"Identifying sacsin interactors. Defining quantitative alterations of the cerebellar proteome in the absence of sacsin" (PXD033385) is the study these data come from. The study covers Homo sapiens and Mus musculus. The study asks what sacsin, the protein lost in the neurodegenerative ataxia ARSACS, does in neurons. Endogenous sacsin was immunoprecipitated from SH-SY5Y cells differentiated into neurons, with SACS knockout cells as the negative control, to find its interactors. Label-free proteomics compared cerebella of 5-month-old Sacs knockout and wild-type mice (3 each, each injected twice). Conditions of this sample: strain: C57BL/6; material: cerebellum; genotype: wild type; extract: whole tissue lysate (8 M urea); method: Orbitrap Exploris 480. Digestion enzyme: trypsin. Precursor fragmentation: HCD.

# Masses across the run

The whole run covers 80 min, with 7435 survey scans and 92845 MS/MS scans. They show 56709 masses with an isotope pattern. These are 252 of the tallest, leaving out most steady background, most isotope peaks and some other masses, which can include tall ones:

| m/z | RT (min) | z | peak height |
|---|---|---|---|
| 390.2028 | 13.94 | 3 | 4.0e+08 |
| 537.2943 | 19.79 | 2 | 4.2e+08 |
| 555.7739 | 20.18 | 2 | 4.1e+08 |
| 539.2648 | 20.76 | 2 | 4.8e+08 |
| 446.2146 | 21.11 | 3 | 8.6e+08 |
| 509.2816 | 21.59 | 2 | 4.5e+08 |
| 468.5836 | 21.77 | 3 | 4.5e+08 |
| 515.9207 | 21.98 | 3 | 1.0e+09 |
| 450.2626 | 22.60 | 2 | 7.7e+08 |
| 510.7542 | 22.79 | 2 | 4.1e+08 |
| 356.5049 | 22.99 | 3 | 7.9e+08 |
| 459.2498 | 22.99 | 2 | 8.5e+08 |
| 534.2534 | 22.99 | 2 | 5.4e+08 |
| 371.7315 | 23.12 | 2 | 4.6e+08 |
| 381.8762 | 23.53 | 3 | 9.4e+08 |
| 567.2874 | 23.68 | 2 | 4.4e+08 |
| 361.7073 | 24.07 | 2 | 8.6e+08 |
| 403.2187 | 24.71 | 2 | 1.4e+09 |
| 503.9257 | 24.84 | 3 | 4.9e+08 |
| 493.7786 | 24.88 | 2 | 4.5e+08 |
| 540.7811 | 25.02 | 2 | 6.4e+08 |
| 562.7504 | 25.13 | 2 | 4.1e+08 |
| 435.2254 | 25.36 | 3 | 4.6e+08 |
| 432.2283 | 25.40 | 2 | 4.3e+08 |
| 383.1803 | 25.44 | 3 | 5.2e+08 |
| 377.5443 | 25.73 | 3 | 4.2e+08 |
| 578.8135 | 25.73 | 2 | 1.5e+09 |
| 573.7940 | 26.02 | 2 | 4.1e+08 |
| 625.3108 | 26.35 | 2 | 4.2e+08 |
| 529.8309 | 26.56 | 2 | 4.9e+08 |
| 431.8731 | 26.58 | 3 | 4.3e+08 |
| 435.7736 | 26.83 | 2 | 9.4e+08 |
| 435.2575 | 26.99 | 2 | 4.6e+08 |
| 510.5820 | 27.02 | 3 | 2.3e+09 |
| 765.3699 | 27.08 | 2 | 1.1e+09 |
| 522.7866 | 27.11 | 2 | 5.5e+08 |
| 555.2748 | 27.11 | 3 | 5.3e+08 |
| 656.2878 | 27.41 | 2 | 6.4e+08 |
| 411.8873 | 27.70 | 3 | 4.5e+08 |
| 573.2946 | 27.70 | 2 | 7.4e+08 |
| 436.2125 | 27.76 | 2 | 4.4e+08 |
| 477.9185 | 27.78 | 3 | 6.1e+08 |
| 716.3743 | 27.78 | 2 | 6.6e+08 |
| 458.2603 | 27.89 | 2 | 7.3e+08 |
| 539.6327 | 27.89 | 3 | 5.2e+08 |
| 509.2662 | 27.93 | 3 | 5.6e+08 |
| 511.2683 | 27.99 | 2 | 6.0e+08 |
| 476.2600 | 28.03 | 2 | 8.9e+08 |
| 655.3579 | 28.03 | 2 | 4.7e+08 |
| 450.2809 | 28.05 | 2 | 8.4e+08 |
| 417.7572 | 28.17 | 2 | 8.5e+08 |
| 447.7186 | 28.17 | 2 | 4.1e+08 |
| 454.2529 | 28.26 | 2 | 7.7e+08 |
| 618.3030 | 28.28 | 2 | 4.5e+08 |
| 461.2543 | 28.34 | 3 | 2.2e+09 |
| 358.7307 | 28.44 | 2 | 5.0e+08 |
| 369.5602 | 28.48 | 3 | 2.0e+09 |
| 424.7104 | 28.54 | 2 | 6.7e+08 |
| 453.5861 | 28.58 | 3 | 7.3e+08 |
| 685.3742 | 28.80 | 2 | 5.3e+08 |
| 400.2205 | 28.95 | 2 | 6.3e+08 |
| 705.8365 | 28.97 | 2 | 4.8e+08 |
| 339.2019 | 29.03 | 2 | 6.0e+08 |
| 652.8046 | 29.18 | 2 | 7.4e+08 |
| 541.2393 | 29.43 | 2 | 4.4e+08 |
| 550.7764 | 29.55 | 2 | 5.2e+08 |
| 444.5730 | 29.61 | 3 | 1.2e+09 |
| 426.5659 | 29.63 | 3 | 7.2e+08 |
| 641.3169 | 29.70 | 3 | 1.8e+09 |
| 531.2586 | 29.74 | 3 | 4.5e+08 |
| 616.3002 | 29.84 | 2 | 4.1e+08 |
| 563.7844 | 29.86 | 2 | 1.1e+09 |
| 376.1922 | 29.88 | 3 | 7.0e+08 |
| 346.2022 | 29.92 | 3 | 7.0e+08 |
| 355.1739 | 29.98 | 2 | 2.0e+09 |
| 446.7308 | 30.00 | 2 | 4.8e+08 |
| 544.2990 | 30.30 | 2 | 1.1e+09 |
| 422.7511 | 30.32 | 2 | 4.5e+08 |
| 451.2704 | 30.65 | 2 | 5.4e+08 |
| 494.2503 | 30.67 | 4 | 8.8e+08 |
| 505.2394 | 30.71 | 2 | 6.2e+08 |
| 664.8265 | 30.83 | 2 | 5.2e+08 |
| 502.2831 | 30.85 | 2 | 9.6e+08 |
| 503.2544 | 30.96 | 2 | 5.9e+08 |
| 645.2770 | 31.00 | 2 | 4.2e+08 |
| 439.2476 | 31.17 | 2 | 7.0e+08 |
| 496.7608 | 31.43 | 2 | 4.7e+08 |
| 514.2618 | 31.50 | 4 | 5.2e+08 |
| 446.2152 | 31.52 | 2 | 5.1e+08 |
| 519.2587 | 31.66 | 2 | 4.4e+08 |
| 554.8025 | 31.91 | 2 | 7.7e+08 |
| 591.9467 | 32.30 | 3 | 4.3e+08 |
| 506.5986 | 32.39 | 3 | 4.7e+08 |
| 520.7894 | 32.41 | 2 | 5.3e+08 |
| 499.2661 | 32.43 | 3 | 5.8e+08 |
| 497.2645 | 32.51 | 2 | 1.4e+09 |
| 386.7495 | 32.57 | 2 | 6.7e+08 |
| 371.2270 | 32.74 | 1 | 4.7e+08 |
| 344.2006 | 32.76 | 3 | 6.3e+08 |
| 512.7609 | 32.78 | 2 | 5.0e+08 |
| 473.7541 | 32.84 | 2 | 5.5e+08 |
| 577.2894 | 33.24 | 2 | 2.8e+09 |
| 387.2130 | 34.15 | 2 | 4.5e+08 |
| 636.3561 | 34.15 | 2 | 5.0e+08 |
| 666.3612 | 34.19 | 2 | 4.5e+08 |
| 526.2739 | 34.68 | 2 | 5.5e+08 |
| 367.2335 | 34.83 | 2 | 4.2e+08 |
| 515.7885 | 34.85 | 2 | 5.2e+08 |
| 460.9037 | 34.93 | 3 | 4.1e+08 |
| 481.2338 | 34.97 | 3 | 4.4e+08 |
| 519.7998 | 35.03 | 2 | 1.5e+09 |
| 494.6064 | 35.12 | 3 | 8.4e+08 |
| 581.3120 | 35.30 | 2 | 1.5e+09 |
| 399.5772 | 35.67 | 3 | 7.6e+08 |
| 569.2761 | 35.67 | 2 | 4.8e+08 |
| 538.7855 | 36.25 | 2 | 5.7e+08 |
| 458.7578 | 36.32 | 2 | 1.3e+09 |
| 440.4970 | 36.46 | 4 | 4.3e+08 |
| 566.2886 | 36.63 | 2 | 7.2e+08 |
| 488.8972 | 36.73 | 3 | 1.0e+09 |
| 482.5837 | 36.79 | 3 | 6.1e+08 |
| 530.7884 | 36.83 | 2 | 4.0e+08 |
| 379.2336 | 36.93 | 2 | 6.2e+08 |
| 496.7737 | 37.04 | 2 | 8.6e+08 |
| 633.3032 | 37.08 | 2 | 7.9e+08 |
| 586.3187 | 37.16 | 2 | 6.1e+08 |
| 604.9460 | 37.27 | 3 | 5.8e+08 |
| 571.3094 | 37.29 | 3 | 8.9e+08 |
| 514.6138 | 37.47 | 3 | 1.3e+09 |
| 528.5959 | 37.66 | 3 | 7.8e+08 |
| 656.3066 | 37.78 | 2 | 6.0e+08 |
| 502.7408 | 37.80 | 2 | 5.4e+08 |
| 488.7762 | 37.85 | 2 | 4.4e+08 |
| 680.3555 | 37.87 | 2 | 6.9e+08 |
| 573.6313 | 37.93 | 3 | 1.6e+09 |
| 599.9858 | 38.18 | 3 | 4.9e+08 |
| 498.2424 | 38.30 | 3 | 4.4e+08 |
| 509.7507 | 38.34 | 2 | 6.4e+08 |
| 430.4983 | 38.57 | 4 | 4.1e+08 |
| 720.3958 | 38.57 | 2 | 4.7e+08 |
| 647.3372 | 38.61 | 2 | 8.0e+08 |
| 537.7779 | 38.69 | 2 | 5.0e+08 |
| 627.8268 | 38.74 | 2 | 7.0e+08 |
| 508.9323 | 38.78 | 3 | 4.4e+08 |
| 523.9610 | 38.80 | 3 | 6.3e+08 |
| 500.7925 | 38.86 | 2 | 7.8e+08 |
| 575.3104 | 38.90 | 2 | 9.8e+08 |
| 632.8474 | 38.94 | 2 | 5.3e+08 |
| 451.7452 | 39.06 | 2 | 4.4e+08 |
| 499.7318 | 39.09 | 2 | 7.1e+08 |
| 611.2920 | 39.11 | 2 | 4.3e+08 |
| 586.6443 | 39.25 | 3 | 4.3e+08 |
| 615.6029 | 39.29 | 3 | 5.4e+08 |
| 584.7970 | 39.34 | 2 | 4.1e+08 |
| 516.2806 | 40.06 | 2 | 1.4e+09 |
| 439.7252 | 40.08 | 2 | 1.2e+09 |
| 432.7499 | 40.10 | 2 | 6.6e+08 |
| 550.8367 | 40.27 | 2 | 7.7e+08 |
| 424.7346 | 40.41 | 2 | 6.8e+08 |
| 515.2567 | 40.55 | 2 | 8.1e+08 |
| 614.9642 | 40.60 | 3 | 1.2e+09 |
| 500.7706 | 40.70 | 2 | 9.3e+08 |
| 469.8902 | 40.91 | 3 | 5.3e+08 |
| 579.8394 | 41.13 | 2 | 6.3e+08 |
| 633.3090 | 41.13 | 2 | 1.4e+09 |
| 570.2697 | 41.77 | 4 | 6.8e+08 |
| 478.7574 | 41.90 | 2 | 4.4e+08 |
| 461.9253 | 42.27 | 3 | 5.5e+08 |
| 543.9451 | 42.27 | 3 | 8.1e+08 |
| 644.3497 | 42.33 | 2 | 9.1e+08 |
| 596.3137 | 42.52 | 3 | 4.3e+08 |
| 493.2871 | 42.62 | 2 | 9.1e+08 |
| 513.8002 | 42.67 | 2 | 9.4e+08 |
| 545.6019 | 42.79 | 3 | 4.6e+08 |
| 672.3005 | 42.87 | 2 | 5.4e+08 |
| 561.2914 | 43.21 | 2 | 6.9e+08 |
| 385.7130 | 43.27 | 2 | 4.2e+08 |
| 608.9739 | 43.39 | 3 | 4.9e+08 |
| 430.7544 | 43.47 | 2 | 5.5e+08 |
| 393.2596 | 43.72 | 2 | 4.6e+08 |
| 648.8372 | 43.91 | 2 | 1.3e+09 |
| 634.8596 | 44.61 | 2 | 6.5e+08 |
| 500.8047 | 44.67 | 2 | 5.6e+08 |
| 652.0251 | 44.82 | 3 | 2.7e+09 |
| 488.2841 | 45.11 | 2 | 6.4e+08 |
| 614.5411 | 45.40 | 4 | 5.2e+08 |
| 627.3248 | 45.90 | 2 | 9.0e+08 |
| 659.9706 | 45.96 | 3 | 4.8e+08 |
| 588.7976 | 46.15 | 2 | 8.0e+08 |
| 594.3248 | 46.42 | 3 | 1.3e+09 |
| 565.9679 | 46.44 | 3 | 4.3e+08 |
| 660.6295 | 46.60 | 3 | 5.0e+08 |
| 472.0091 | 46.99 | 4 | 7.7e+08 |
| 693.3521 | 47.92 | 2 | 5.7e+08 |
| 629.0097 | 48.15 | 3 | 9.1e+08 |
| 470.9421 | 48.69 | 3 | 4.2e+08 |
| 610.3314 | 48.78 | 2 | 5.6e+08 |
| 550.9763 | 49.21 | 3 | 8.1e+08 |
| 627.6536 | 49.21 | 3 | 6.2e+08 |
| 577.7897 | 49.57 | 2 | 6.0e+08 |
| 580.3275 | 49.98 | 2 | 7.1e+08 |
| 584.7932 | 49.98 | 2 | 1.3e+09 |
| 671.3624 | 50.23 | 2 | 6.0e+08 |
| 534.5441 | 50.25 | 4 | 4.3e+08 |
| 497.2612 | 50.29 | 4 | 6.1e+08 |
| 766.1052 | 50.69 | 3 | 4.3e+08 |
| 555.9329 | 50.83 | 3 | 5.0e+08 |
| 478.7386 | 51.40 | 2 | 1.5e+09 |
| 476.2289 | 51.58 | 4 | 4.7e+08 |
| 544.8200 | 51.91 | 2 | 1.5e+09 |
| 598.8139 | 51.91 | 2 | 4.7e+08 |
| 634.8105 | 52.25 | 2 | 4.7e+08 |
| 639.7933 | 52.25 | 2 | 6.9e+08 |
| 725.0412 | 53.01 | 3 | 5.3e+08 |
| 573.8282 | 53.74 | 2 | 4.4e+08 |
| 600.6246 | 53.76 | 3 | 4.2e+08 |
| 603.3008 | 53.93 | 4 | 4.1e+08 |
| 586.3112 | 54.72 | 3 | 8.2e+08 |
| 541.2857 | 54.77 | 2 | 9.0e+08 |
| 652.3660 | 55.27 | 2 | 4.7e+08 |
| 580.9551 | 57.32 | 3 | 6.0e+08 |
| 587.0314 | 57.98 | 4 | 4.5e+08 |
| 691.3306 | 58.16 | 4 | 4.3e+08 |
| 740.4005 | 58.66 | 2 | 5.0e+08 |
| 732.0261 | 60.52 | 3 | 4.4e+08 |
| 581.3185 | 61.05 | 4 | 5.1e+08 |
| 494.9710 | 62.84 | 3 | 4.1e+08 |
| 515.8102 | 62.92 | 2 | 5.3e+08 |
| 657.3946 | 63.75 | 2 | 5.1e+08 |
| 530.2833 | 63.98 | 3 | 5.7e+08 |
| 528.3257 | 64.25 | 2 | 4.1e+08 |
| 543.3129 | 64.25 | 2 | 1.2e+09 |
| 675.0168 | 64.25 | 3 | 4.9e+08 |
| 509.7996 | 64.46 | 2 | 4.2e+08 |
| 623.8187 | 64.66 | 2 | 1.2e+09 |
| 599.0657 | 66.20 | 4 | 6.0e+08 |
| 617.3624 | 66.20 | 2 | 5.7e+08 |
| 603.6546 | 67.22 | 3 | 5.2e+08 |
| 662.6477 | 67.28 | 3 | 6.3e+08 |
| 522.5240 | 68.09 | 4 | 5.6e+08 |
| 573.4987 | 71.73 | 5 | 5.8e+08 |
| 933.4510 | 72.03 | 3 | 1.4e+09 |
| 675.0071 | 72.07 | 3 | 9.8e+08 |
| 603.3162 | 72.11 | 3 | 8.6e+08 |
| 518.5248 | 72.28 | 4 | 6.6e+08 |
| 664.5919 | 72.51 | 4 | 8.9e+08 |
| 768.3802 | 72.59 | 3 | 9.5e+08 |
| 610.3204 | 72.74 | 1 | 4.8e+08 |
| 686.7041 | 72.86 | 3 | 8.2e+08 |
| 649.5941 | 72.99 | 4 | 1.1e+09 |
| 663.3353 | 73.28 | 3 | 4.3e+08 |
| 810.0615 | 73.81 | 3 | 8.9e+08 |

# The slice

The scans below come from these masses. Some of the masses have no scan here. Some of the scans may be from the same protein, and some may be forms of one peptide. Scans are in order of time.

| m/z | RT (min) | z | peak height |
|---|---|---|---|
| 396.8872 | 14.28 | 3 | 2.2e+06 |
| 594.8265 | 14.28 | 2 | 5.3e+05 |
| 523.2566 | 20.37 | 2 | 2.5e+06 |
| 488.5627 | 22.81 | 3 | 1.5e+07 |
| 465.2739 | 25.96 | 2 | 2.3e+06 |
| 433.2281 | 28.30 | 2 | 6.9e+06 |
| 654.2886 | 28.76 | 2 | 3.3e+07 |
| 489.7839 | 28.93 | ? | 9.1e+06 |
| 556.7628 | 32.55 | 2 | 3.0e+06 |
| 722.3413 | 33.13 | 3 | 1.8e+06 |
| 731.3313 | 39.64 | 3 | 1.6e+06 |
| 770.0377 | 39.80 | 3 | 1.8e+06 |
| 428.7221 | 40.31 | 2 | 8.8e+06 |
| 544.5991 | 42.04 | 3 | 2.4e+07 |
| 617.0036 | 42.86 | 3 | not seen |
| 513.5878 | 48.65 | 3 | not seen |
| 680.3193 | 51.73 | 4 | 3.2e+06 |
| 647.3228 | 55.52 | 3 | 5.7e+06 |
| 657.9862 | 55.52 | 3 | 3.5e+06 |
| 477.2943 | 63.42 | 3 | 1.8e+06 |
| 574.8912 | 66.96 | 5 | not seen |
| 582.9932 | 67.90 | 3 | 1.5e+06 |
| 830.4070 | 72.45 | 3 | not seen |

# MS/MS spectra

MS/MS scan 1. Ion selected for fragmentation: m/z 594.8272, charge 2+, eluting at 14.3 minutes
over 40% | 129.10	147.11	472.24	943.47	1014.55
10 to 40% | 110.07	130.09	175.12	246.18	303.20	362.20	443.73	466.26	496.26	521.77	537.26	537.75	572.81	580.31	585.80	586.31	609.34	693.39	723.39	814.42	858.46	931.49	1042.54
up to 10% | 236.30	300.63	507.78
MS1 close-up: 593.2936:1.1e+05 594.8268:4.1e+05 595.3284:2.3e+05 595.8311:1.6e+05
Peptide call: TRTHINYGVK (confidence 99%)
Source protein: Trifunctional enzyme subunit alpha, mitochondrial (Hadha, Q8BMS1)
Ion assignments:
* 472.24 = b(8)++
* 147.11 = y(1)
* 129.10 = y(1)-H2O
* 943.47 = b(8)
* 1014.55 = a(9)
* 110.07 = imm. H
* 362.20 = b(6)++
* 130.09 = y(1)-NH3
* 1042.54 = b(9)
* 586.31 = prec-NH3++
* 496.26 = b(4)
* 303.20 = y(3)
* 466.26 = y(4)
* 443.73 = b(7)++
* 723.39 = b(6)
* 931.49 = y(8)
* 609.34 = b(5)
* 580.31 = y(5)
* 246.18 = y(2)
* 693.39 = y(6)
* 521.77 = b(9)++

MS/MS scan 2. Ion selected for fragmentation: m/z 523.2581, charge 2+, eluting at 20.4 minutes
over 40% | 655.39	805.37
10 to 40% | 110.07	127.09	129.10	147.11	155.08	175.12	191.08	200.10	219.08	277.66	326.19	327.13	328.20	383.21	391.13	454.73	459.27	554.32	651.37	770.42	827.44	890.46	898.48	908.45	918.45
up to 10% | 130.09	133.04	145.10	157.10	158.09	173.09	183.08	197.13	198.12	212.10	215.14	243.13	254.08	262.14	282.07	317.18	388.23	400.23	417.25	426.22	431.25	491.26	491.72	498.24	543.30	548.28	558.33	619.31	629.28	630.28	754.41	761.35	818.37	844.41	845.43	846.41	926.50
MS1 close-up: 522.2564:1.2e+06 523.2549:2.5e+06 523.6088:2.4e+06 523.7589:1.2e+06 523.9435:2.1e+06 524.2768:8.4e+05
Peptide call: M[Oxidation]AGDPVANVR (confidence 99%)
Source protein: Serine/threonine-protein phosphatase 2A 65 kDa regulatory subunit A alpha isoform (Ppp2r1a, Q76MZ3)
Ion assignments:
* 655.39 = y(6)
* 827.44 = y(8)
* 191.08 = a(2)
* 219.08 = b(2)
* 155.08 = b(2)-CH4SO
* 391.13 = b(4)
* 459.27 = y(4)
* 327.13 = b(4)-CH4SO
* 175.12 = y(1)
* 898.48 = y(9)
* 770.42 = y(7)
* 328.20 = y(6)++
* 491.26 = prec-CH4SO++
* 558.33 = y(5)
* 212.10 = b(3)-CH4SO
* 388.23 = y(3)
* 158.09 = y(1)-NH3

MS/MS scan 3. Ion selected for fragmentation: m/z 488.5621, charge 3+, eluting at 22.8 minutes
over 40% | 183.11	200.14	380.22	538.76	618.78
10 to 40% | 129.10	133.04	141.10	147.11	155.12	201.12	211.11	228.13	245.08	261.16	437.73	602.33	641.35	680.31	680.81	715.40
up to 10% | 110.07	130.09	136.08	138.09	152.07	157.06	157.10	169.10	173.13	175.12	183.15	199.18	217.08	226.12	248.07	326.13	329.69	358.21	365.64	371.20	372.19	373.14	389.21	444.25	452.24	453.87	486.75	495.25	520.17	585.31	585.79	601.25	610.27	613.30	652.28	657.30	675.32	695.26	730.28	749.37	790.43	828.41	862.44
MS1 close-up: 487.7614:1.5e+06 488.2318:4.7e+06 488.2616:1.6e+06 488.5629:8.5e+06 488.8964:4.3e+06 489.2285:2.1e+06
Peptide call: NLC[Carbamidomethyl]SDDTPMVRR (confidence 99%)
Source protein: Serine/threonine-protein phosphatase 2A 65 kDa regulatory subunit A alpha isoform (Ppp2r1a, Q76MZ3)
Ion assignments:
* 618.78 = y(10)++
* 200.14 = a(2)
* 380.22 = y(6)++
* 538.76 = y(9)++
* 437.73 = y(7)++
* 211.11 = b(2)-NH3
* 228.13 = b(2)
* 133.04 = imm. C(cam)
* 641.35 = y(5)-NH3
* 175.12 = y(1)
* 610.27 = y(10)-NH3++
* 675.32 = y(11)++
* 329.69 = y(5)++
* 217.08 = DT internal
* 495.25 = y(8)++
* 248.07 = C[Carbamidomethyl]S internal

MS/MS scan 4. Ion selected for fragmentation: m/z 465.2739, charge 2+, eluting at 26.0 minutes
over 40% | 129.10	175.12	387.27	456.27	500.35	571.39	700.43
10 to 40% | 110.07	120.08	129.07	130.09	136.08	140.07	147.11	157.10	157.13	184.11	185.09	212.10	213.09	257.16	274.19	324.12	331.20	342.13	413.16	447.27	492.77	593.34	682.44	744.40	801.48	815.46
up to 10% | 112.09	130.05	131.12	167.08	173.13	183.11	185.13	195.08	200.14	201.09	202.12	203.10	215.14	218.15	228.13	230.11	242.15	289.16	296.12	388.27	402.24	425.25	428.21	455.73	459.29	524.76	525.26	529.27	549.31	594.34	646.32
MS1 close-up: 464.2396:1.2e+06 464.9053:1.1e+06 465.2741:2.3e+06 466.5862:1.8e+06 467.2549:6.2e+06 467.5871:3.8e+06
Peptide call: QTEALIVR (confidence 99%)
Source protein: Friend virus susceptibility protein 1 (Fv1, P70213)
Ion assignments:
* 456.27 = prec-H2O++
* 700.43 = y(6)
* 175.12 = y(1)
* 571.39 = y(5)
* 387.27 = y(3)
* 500.35 = y(4)
* 274.19 = y(2)
* 801.48 = y(7)
* 342.13 = b(3)-NH3
* 212.10 = b(2)-H2O
* 157.13 = AL-CO internal
* 413.16 = b(4)-NH3
* 213.09 = b(2)-NH3
* 257.16 = y(2)-NH3
* 525.26 = b(5)-H2O
* 201.09 = EA internal
* 185.13 = AL internal
* 202.12 = a(2)
* 230.11 = b(2)
* 112.09 = imm. R-NH3

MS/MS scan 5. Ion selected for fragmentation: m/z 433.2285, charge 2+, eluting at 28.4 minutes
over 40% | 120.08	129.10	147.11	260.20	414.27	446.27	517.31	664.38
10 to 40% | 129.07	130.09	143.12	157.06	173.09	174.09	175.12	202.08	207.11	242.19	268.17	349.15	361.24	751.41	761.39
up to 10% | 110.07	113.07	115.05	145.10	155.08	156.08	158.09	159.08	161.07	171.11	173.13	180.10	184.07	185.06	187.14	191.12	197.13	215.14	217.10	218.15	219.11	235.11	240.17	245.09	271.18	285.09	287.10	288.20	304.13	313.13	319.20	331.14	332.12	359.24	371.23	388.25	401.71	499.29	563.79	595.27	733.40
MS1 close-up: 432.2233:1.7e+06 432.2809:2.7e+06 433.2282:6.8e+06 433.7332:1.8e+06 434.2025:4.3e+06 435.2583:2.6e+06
Peptide call: NSFASALR (confidence 99%)
Source protein: CCR4-NOT transcription complex subunit 1 (Cnot1, Q6ZQ08)
Ion assignments:
* 517.31 = y(5)
* 664.38 = y(6)
* 446.27 = y(4)
* 120.08 = imm. F
* 174.09 = a(2)
* 202.08 = b(2)
* 175.12 = y(1)
* 207.11 = SF-CO internal
* 751.41 = y(7)
* 349.15 = b(3)
* 359.24 = y(3)
* 331.14 = b(3)-H2O
* 184.07 = b(2)-H2O
* 271.18 = y(2)-NH3
* 235.11 = SF internal
* 332.12 = b(3)-NH3
* 288.20 = y(2)
* 219.11 = FA internal
* 159.08 = AS internal
* 191.12 = FA-CO internal
* 185.06 = b(2)-NH3
* 158.09 = y(1)-NH3
* 733.40 = y(7)-H2O
* 217.10 = SF-H2O internal

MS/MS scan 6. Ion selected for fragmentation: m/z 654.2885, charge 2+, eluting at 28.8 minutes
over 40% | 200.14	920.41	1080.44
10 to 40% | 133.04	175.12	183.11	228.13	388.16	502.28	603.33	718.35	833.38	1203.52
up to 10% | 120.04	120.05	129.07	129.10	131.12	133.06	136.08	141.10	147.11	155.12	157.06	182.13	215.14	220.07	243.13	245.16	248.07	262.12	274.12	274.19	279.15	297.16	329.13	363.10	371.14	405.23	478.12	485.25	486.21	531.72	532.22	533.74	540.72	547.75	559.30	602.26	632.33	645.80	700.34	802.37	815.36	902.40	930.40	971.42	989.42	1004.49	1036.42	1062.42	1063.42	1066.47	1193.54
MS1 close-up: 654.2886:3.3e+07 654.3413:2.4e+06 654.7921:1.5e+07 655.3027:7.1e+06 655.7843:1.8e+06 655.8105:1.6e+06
Against scan 3, this peptide measures about 156.10 Da lighter. The peaks in common include that scan's b(2) and y(1). Moved by the same mass, divided by the ion's charge: scan 3's y(10)++ to 540.72 (y(9)++ here).
Peptide call: NLC[Carbamidomethyl]SDDTPMVR (confidence 99%)
Source protein: Serine/threonine-protein phosphatase 2A 65 kDa regulatory subunit A alpha isoform (Ppp2r1a, Q76MZ3)
Ion assignments:
* 1080.44 = y(9)
* 200.14 = a(2)
* 920.41 = y(8)
* 603.33 = y(5)
* 133.04 = imm. C(cam)
* 833.38 = y(7)
* 502.28 = y(4)
* 718.35 = y(6)
* 228.13 = b(2)
* 388.16 = b(3)
* 175.12 = y(1)
* 1063.42 = y(9)-NH3
* 540.72 = y(9)++
* 902.40 = y(8)-H2O
* 220.07 = C[Carbamidomethyl]S-CO internal
* 485.25 = y(4)-NH3
* 531.72 = y(9)-H2O++
* 248.07 = C[Carbamidomethyl]S internal
* 274.19 = y(2)
* 363.10 = C[Carbamidomethyl]SD internal
* 274.12 = LC[Carbamidomethyl] internal
* 478.12 = C[Carbamidomethyl]SDD internal
* 371.14 = b(3)-NH3
* 532.22 = y(9)-NH3++
* 815.36 = y(7)-H2O
* 700.34 = y(6)-H2O
* 405.23 = y(3)

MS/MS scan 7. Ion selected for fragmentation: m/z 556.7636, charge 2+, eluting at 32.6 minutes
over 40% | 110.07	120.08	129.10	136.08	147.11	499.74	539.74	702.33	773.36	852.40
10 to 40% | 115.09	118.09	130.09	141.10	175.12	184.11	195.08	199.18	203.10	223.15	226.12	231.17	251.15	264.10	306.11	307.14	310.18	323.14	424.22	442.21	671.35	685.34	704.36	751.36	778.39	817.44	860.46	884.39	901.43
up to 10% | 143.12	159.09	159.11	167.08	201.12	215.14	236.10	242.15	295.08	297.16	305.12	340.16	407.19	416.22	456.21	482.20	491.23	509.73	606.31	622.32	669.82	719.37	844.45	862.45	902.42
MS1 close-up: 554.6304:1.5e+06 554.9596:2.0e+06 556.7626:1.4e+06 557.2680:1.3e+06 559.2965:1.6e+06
Peptide call: NPQAFMNYK (confidence 99%)
Source protein: General transcription factor 3C polypeptide 1 (Gtf3c1, Q8K284)
Ion assignments:
* 773.36 = y(6)
* 129.10 = y(1)-H2O
* 499.74 = y(8)++
* 147.11 = y(1)
* 136.08 = imm. Y
* 120.08 = imm. F
* 702.33 = y(5)
* 884.39 = y(7)-NH3
* 130.09 = y(1)-NH3
* 901.43 = y(7)
* 424.22 = y(3)
* 310.18 = y(2)
* 226.12 = PQ internal
* 195.08 = b(2)-NH3
* 323.14 = b(3)-NH3
* 184.11 = a(2)
* 491.23 = y(8)-NH3++
* 407.19 = y(3)-NH3
* 340.16 = b(3)
* 297.16 = PQA internal

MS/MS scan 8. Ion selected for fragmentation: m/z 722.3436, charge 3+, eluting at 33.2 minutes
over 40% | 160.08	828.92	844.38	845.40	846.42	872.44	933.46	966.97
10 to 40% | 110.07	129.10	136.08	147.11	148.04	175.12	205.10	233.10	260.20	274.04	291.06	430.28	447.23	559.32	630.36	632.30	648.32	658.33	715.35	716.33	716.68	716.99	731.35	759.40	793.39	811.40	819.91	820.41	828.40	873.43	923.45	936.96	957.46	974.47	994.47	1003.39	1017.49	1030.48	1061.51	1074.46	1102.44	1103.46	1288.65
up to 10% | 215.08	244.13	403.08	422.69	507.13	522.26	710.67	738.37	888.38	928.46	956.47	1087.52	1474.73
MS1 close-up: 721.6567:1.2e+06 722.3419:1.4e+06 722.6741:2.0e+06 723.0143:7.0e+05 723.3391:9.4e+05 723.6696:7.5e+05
Peptide call: MTSGVSQGEWKQPTGSDELK (confidence 99%)
Source protein: Trinucleotide repeat-containing gene 6B protein (Tnrc6b, Q8BKI2)
Ion assignments:
* 846.42 = y(8)
* 845.40 = y(15)++
* 966.97 = y(18)++
* 205.10 = a(2)
* 233.10 = b(2)
* 1017.49 = y(19)++
* 129.10 = y(1)-H2O
* 923.45 = y(17)++
* 957.46 = y(9)-NH3
* 716.33 = prec-H2O+++
* 147.11 = y(1)
* 716.68 = prec-NH3+++
* 648.32 = y(6)
* 731.35 = y(7)-H2O
* 793.39 = y(14)-NH3++
* 974.47 = y(9)
* 828.40 = y(8)-H2O
* 1288.65 = y(11)
* 260.20 = y(2)
* 1474.73 = y(13)
* 215.08 = b(2)-H2O
* 244.13 = SGV internal
* 956.47 = y(9)-H2O

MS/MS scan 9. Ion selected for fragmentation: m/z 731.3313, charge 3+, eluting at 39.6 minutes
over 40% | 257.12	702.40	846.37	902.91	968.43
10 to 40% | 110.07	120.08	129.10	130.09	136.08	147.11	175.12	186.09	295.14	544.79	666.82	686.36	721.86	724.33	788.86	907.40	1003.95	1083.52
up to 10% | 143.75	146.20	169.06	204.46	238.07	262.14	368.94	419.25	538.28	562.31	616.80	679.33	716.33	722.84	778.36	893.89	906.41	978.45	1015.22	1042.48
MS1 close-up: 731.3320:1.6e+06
Peptide call: ANAMLDEDEDERVDETALR (confidence 99%)
Source protein: Ubiquitin-associated domain-containing protein 1 (Ubac1, Q8VDI7)
Ion assignments:
* 902.91 = y(15)++
* 846.37 = y(14)++
* 257.12 = b(3)
* 968.43 = y(16)++
* 1003.95 = y(17)++
* 788.86 = y(13)++
* 186.09 = b(2)
* 544.79 = y(9)++
* 175.12 = y(1)
* 666.82 = y(11)++
* 724.33 = y(12)++
* 169.06 = b(2)-NH3

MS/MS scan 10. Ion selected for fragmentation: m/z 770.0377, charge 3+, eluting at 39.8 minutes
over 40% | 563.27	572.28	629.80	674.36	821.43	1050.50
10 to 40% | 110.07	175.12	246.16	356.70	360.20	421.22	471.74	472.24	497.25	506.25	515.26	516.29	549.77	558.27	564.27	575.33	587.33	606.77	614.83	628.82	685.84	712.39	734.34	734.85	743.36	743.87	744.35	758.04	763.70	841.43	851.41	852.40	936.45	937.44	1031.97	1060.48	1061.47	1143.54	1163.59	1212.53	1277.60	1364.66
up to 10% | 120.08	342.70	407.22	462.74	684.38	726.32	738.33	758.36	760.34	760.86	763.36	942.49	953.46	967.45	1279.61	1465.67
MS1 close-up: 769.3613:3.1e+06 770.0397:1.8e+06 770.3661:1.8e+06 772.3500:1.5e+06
Peptide call: LSREDRWAEDQALYAEEAR (confidence 90%)
Source protein: Synemin (Synm, Q70IV5)
Ion assignments:
* 572.28 = b(9)++
* 563.27 = b(9)-H2O++
* 629.80 = b(10)++
* 1031.97 = b(17)++
* 175.12 = y(1)
* 1143.54 = b(9)
* 246.16 = y(2)
* 472.24 = b(7)++
* 851.41 = y(7)
* 967.45 = b(16)++
Apparently also in the isolation window: RLTGFHETSNINDFSAGVANR, charge 3, m/z 769.38; its peaks: y(3) 360.20, y(5) 516.29, y(6) 587.33, y(7) 674.36, b(6) 712.39, y(8) 821.43, b(7) 841.43, y(9) 936.45, y(10) 1050.50

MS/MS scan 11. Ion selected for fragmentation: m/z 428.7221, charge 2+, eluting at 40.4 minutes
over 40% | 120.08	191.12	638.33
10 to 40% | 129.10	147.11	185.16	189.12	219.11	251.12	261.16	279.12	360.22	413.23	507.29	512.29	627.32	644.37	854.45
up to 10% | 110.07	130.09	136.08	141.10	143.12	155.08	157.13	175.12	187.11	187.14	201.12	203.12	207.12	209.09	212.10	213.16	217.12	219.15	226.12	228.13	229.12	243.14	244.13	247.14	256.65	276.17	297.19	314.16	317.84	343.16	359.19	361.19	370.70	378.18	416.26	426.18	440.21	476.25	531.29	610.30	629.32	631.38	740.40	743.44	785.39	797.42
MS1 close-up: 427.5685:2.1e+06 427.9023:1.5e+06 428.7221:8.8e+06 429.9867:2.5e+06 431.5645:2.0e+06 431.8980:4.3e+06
Peptide call: AFMFVNK (confidence 99%)
Source protein: Spartin (Spart, Q8R1X6)
Ion assignments:
* 120.08 = imm. F
* 191.12 = a(2)
* 638.33 = y(5)
* 261.16 = y(2)
* 507.29 = y(4)
* 219.11 = b(2)
* 279.12 = FM internal
* 251.12 = FM-CO internal
* 129.10 = y(1)-H2O
* 360.22 = y(3)
* 147.11 = y(1)
* 244.13 = y(2)-NH3
* 130.09 = y(1)-NH3
* 378.18 = MFV internal
* 243.14 = y(2)-H2O
* 219.15 = FV-CO internal
* 247.14 = FV internal
* 426.18 = FMF internal
* 361.19 = FVN internal

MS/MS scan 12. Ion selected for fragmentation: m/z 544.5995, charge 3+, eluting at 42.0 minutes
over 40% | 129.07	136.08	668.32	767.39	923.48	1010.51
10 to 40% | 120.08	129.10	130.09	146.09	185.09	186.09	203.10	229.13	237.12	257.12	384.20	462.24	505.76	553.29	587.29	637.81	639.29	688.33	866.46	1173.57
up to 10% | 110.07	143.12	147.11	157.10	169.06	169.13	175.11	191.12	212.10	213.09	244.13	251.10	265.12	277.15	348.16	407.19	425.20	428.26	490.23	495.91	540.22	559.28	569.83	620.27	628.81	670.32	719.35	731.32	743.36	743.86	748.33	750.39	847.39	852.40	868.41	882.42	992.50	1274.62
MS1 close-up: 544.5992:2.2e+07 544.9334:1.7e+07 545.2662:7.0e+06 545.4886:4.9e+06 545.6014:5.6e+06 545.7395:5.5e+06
Peptide call: AGQTTYSGVVDCFRK (confidence 99%)
Source protein: Electrogenic aspartate/glutamate antiporter SLC25A12, mitochondrial (Slc25a12, Q8BH59)
Ion assignments:
* 767.39 = y(6)
* 668.32 = y(5)
* 1010.51 = y(9)
* 136.08 = imm. Y
* 923.48 = y(8)
* 129.07 = b(2)
* 505.76 = y(9)++
* 237.12 = TY-CO internal
* 553.29 = y(4)
* 587.29 = y(10)++
* 120.08 = imm. F
* 1173.57 = y(10)
* 186.09 = GQ internal
* 384.20 = y(6)++
* 637.81 = y(11)++
* 688.33 = y(12)++
* 129.10 = y(1)-H2O
* 866.46 = y(7)
* 257.12 = b(3)
* 203.10 = TT internal
* 185.09 = TT-H2O internal
* 130.09 = y(1)-NH3
* 229.13 = a(3)
* 462.24 = y(8)++
* 743.86 = y(13)-NH3++
* 147.11 = y(1)
* 175.11 = TT-CO internal
* 1274.62 = y(11)
* 265.12 = TY internal
* 743.36 = y(13)-H2O++
* 244.13 = SGV internal
* 277.15 = y(4)++
* 847.39 = b(9)-H2O
* 992.50 = y(9)-H2O
* 628.81 = y(11)-H2O++
* 157.10 = GV internal
* 251.10 = YS internal
* 407.19 = YSGV internal

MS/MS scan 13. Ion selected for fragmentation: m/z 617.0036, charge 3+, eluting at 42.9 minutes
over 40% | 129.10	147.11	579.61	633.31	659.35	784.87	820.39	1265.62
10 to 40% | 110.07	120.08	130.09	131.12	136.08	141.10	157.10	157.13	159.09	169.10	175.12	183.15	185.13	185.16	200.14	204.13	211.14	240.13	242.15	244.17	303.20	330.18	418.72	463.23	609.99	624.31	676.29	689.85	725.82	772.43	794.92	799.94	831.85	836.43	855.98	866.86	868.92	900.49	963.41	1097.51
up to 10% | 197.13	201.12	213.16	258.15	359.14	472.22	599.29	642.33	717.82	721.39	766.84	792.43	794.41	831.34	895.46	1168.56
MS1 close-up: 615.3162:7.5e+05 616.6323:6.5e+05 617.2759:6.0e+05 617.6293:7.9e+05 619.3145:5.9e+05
Peptide call: TPVAPAQNGIQLPVSNSR (confidence 90%)
Source protein: Tubulin--tyrosine ligase (Ttl, P38585)
Ion assignments:
* 659.35 = y(6)
* 836.43 = b(9)
* 900.49 = y(8)
* 772.43 = y(7)
* 175.12 = y(1)
* 330.18 = y(6)++
* 463.23 = y(4)

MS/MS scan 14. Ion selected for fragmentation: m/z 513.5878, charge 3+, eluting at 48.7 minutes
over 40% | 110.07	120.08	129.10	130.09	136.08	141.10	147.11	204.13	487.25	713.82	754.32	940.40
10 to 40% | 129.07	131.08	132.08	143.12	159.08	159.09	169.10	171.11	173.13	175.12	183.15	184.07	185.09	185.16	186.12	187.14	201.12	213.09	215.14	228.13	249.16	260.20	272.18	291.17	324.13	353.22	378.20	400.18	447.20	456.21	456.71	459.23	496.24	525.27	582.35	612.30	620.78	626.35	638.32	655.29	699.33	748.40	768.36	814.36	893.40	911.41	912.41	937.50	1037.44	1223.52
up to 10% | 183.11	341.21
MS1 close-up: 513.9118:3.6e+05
Peptide call: INVADLPDSSFSSGK at M+2 (confidence 90%)
Source protein: Friend virus susceptibility protein 1 (Fv1, P70213)
Ion assignments:
* 120.08 = imm. F
* 129.10 = y(1)-H2O
* 204.13 = y(2)
* 147.11 = y(1)
* 130.09 = y(1)-NH3
* 186.12 = y(2)-H2O
* 456.21 = y(9)++
* 228.13 = b(2)
* 911.41 = y(9)
* 814.36 = y(8)
* 699.33 = y(7)
* 447.20 = y(9)-H2O++
* 626.35 = b(6)
* 612.30 = y(6)
* 525.27 = y(5)
* 378.20 = y(4)
* 291.17 = y(3)
* 400.18 = NVAD internal
* 496.24 = b(5)-NH3
* 893.40 = y(9)-H2O

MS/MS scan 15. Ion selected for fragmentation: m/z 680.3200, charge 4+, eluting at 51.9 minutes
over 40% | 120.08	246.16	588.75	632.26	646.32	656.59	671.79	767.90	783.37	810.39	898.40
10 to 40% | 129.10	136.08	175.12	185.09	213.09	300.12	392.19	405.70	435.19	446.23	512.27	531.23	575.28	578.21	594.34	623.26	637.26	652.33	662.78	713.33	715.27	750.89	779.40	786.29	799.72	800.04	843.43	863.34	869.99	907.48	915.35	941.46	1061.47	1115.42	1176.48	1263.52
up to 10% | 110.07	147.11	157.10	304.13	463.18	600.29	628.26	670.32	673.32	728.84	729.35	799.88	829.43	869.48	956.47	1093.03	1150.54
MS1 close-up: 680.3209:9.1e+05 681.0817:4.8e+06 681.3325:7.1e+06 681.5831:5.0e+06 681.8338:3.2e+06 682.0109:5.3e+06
Peptide call: SSFPDSTEAFDPRKPDPYELYEK (confidence 90%)
Source protein: Membrane-associated guanylate kinase, WW and PDZ domain-containing protein 2 (Magi2, Q9WVQ1)
Ion assignments:
* 120.08 = imm. F
* 767.90 = y(12)++
* 783.37 = b(14)++
* 129.10 = y(1)-H2O
* 300.12 = PDS internal
* 512.27 = y(12)+++
* 941.46 = y(7)
* 1263.52 = b(12)-H2O
* 799.72 = y(20)+++
* 594.34 = PRKPD internal
* 136.08 = imm. Y
* 304.13 = b(3)-H2O
* 1093.03 = y(18)++
* 147.11 = y(1)
* 1150.54 = y(19)++
* 463.18 = EAFD internal

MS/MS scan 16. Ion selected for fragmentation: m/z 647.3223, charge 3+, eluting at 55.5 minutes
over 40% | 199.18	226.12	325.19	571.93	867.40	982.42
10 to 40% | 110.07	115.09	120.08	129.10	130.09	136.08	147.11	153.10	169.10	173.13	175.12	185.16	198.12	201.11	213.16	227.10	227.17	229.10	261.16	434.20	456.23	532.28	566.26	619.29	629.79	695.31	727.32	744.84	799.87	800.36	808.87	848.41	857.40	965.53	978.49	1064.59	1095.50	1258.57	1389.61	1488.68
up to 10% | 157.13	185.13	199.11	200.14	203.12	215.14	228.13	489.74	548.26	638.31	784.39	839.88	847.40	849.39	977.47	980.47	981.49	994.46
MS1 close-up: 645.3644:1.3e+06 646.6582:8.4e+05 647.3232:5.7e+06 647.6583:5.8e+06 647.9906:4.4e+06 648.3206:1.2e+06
Peptide call: LLPQVMYLDGYDRDNK (confidence 99%)
Source protein: Acidic leucine-rich nuclear phosphoprotein 32 family member A (Anp32a, O35381)
Ion assignments:
* 226.12 = PQ internal
* 199.18 = a(2)
* 867.40 = y(7)
* 325.19 = PQV internal
* 571.93 = y(14)+++
* 982.42 = y(8)
* 136.08 = imm. Y
* 129.10 = y(1)-H2O
* 261.16 = y(2)
* 857.40 = y(14)++
* 147.11 = y(1)
* 1095.50 = y(9)
* 1258.57 = y(10)
* 227.17 = b(2)
* 198.12 = PQ-CO internal
* 744.84 = y(12)++
* 1389.61 = y(11)
* 695.31 = y(11)++
* 1488.68 = y(12)
* 434.20 = y(7)++
* 130.09 = y(1)-NH3
* 619.29 = PQVMY internal
* 800.36 = y(13)-NH3++
* 456.23 = PQVM internal
* 808.87 = y(13)++
* 629.79 = y(10)++
* 532.28 = y(4)
* 799.87 = y(13)-H2O++
* 228.13 = QV internal
* 200.14 = QV-CO internal
* 849.39 = y(7)-H2O

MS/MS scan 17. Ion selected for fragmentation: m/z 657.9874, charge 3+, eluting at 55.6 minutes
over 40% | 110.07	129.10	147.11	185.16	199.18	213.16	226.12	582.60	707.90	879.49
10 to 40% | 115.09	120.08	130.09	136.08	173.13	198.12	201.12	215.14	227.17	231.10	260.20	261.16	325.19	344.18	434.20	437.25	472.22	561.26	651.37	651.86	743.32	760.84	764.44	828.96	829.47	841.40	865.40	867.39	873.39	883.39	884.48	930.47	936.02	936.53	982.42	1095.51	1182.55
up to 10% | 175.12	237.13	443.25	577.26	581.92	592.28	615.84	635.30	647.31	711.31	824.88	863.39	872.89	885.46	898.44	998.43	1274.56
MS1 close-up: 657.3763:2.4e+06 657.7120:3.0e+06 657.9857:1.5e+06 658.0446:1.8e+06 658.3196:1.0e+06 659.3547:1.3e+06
Relative to scan 16, the neutral mass is about 32.00 Da heavier. Recurring here: scan 16's b(2), y(1), y(2), y(7), y(7)++, y(8) and y(9). Moved by the same mass, divided by the ion's charge: that scan's y(11)++ to 711.31, y(12)++ to 760.84, y(13)++ to 824.88, y(14)++ to 873.39, y(14)+++ to 582.60.
Peptide call: LLPQVM[Dioxidation]YLDGYDRDNK (confidence 90%)
Source protein: Acidic leucine-rich nuclear phosphoprotein 32 family member A (Anp32a, O35381)
Ion assignments:
* 199.18 = a(2)
* 129.10 = y(1)-H2O
* 147.11 = y(1)
* 582.60 = y(14)+++
* 261.16 = y(2)
* 873.39 = y(14)++
* 136.08 = imm. Y
* 227.17 = b(2)
* 982.42 = y(8)
* 325.19 = PQV internal
* 867.39 = y(7)
* 130.09 = y(1)-NH3
* 760.84 = y(12)++
* 1095.51 = y(9)
* 434.20 = y(7)++
* 824.88 = y(13)++
* 647.31 = y(5)
* 711.31 = y(11)++

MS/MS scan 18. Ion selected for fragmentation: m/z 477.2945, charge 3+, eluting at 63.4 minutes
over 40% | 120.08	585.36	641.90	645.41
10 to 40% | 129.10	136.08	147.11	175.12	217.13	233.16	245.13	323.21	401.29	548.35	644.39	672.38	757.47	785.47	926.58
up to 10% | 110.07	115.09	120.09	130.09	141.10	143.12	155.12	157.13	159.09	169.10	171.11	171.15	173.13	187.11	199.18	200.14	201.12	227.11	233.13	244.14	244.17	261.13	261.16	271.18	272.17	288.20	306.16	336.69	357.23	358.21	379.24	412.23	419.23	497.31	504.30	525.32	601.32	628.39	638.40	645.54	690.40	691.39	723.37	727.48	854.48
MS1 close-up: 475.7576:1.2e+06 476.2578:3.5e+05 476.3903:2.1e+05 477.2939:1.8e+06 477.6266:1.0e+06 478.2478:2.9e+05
Peptide call: FLSRPALPFILR (confidence 99%)
Source protein: E3 ubiquitin-protein ligase UBR4 (Ubr4, A2AN08)
Ion assignments:
* 120.08 = imm. F
* 645.41 = y(5)
* 585.36 = y(10)++
* 641.90 = y(11)++
* 672.38 = b(6)
* 548.35 = y(4)
* 785.47 = b(7)
* 757.47 = a(7)
* 323.21 = y(5)++
* 233.16 = a(2)
* 401.29 = y(3)
* 175.12 = y(1)
* 217.13 = PF-CO internal
* 644.39 = a(6)
* 926.58 = y(8)
* 245.13 = PF internal
* 261.16 = b(2)
* 288.20 = y(2)
* 358.21 = LPF internal
* 201.12 = LS internal
* 169.10 = PA internal
* 412.23 = SRPA internal
* 271.18 = y(2)-NH3
* 628.39 = b(11)++
* 244.14 = b(4)-NH3++
* 141.10 = PA-CO internal
* 336.69 = b(6)++
* 504.30 = b(4)
* 173.13 = LS-CO internal
* 357.23 = LSR internal

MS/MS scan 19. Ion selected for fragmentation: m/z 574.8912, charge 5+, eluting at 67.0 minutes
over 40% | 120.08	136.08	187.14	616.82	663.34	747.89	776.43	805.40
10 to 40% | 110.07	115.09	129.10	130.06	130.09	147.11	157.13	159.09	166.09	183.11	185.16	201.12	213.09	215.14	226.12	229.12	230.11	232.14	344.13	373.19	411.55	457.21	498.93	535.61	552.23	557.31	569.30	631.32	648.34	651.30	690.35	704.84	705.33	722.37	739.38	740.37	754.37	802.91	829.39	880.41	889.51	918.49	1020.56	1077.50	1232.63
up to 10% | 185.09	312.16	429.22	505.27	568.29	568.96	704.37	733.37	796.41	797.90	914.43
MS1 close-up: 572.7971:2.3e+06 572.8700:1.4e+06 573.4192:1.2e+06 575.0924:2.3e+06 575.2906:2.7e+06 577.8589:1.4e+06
Peptide call: GHNGWVTQIATTPQFPDMILSASRDK (confidence 99%)
Source protein: Small ribosomal subunit protein RACK1 (Rack1, P68040)
Ion assignments:
* 120.08 = imm. F
* 616.82 = y(11)++
* 663.34 = y(6)
* 776.43 = y(7)
* 802.91 = y(14)++
* 129.10 = y(1)-H2O
* 690.35 = y(12)++
* 651.30 = b(6)
* 1232.63 = y(11)
* 147.11 = y(1)
* 552.23 = b(5)
* 344.13 = PDM internal
* 535.61 = y(14)+++
* 411.55 = y(11)+++
* 880.41 = b(8)
* 1020.56 = y(9)
* 889.51 = y(8)
* 110.07 = imm. H
* 130.09 = y(1)-NH3
* 373.19 = PQF internal
* 159.09 = imm. W
* 505.27 = y(4)
* 568.29 = y(10)++

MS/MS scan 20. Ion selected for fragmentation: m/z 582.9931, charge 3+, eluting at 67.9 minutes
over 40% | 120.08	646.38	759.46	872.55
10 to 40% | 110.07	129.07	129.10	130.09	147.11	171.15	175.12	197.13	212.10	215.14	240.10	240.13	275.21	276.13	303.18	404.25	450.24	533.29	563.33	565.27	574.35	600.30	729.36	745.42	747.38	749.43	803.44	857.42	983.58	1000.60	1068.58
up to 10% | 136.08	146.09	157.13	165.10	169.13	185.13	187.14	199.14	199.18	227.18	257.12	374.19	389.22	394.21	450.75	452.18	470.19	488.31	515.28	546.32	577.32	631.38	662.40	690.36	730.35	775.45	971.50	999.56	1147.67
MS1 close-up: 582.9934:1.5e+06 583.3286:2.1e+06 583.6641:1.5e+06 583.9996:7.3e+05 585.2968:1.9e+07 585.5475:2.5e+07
Peptide call: QQETLFQLLIEEKK (confidence 99%)
Source protein: Inositol polyphosphate 1-phosphatase (Inpp1, P49442)
Ion assignments:
* 120.08 = imm. F
* 759.46 = y(6)
* 646.38 = y(5)
* 872.55 = y(7)
* 129.10 = y(1)-H2O
* 533.29 = y(4)
* 240.10 = b(2)-NH3
* 1000.60 = y(8)
* 275.21 = y(2)
* 600.30 = b(5)
* 729.36 = b(6)-H2O
* 857.42 = b(7)-H2O
* 276.13 = FQ internal
* 574.35 = y(9)++
* 147.11 = y(1)
* 983.58 = y(8)-NH3
* 215.14 = TL internal
* 404.25 = y(3)
* 130.09 = y(1)-NH3
* 197.13 = TL-H2O internal
* 747.38 = b(6)
* 199.18 = LL-CO internal
* 1147.67 = y(9)
* 470.19 = b(4)-NH3
* 187.14 = TL-CO internal
* 389.22 = LFQ internal
* 257.12 = b(2)
* 227.18 = LL internal
* 577.32 = prec-NH3+++
* 515.28 = y(4)-H2O

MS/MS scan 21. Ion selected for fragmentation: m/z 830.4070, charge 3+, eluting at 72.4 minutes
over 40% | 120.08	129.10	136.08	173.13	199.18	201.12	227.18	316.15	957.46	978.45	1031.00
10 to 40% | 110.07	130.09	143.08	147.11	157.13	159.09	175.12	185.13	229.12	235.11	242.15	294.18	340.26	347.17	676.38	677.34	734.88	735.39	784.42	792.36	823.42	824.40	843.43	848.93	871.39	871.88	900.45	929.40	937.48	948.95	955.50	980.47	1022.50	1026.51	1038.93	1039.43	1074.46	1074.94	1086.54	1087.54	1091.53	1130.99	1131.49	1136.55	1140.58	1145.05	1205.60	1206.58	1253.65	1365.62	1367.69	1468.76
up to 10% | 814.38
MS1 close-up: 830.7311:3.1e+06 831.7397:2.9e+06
Peptide call: SLDLFNCEVTNLNAYRENVFK (confidence 99%)
Source protein: Acidic leucine-rich nuclear phosphoprotein 32 family member A (Anp32a, O35381)
Ion assignments:
* 173.13 = a(2)
* 316.15 = b(3)
* 120.08 = imm. F
* 201.12 = b(2)
* 1031.00 = y(17)++
* 957.46 = y(16)++
* 129.10 = y(1)-H2O
* 136.08 = imm. Y
* 1145.05 = y(19)++
* 147.11 = y(1)
* 1468.76 = y(12)
* 900.45 = y(15)++
* 294.18 = y(2)
* 1140.58 = y(9)
* 1087.54 = y(18)++
* 229.12 = LD internal
* 955.50 = y(7)
* 235.11 = AY internal
* 1367.69 = y(11)
* 848.93 = y(14)++
* 1022.50 = y(17)-NH3++
* 784.42 = y(13)++
* 1253.65 = y(10)
* 948.95 = y(16)-NH3++
* 734.88 = y(12)++
* 130.09 = y(1)-NH3
* 824.40 = prec-H2O+++
* 1136.55 = y(19)-NH3++
* 937.48 = y(7)-H2O

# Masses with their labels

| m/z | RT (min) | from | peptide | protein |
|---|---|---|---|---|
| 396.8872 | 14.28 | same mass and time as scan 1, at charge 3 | TRTHINYGVK | Hadha |
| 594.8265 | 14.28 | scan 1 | TRTHINYGVK | Hadha |
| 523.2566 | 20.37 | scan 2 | M[Oxidation]AGDPVANVR | Ppp2r1a |
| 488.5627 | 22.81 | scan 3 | NLC[Carbamidomethyl]SDDTPMVRR | Ppp2r1a |
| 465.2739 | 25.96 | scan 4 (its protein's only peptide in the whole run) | QTEALIVR | Fv1 (rests on one peptide) |
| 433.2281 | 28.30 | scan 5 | NSFASALR | Cnot1 |
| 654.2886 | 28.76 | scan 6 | NLC[Carbamidomethyl]SDDTPMVR | Ppp2r1a |
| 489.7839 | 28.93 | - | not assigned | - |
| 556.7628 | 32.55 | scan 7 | NPQAFMNYK | Gtf3c1 |
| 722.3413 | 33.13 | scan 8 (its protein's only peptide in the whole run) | MTSGVSQGEWKQPTGSDELK | Tnrc6b (rests on one peptide) |
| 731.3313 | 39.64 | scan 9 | ANAMLDEDEDERVDETALR | Ubac1 |
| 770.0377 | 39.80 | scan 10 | LSREDRWAEDQALYAEEAR | Synm |
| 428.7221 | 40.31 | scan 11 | AFMFVNK | Spart |
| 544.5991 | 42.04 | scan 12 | AGQTTYSGVVDCFRK | Slc25a12 |
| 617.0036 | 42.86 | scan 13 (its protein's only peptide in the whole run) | TPVAPAQNGIQLPVSNSR | Ttl (rests on one peptide) |
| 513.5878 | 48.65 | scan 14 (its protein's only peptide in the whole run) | INVADLPDSSFSSGK at M+2 | Fv1 (rests on one peptide) |
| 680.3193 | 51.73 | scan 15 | SSFPDSTEAFDPRKPDPYELYEK | Magi2 |
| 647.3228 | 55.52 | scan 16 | LLPQVMYLDGYDRDNK | Anp32a |
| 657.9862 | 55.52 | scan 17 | LLPQVM[Dioxidation]YLDGYDRDNK | Anp32a |
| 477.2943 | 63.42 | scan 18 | FLSRPALPFILR | Ubr4 |
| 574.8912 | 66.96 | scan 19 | GHNGWVTQIATTPQFPDMILSASRDK | Rack1 |
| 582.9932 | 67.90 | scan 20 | QQETLFQLLIEEKK | Inpp1 |
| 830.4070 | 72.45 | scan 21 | SLDLFNCEVTNLNAYRENVFK | Anp32a |

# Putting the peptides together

- Scans 2, 3 and 6: 3 peptides of Serine/threonine-protein phosphatase 2A 65 kDa regulatory subunit A alpha isoform (Ppp2r1a, Q76MZ3). These scans cover residues 172-183 and 528-537 of its 589 residues.
- Scans 4 and 14: 2 peptides of Friend virus susceptibility protein 1 (Fv1, P70213). These scans cover residues 44-58 and 136-143 of its 459 residues.
- Scans 16, 17 and 21: 2 peptides of Acidic leucine-rich nuclear phosphoprotein 32 family member A (Anp32a, O35381). These scans cover residues 117-153 of its 247 residues.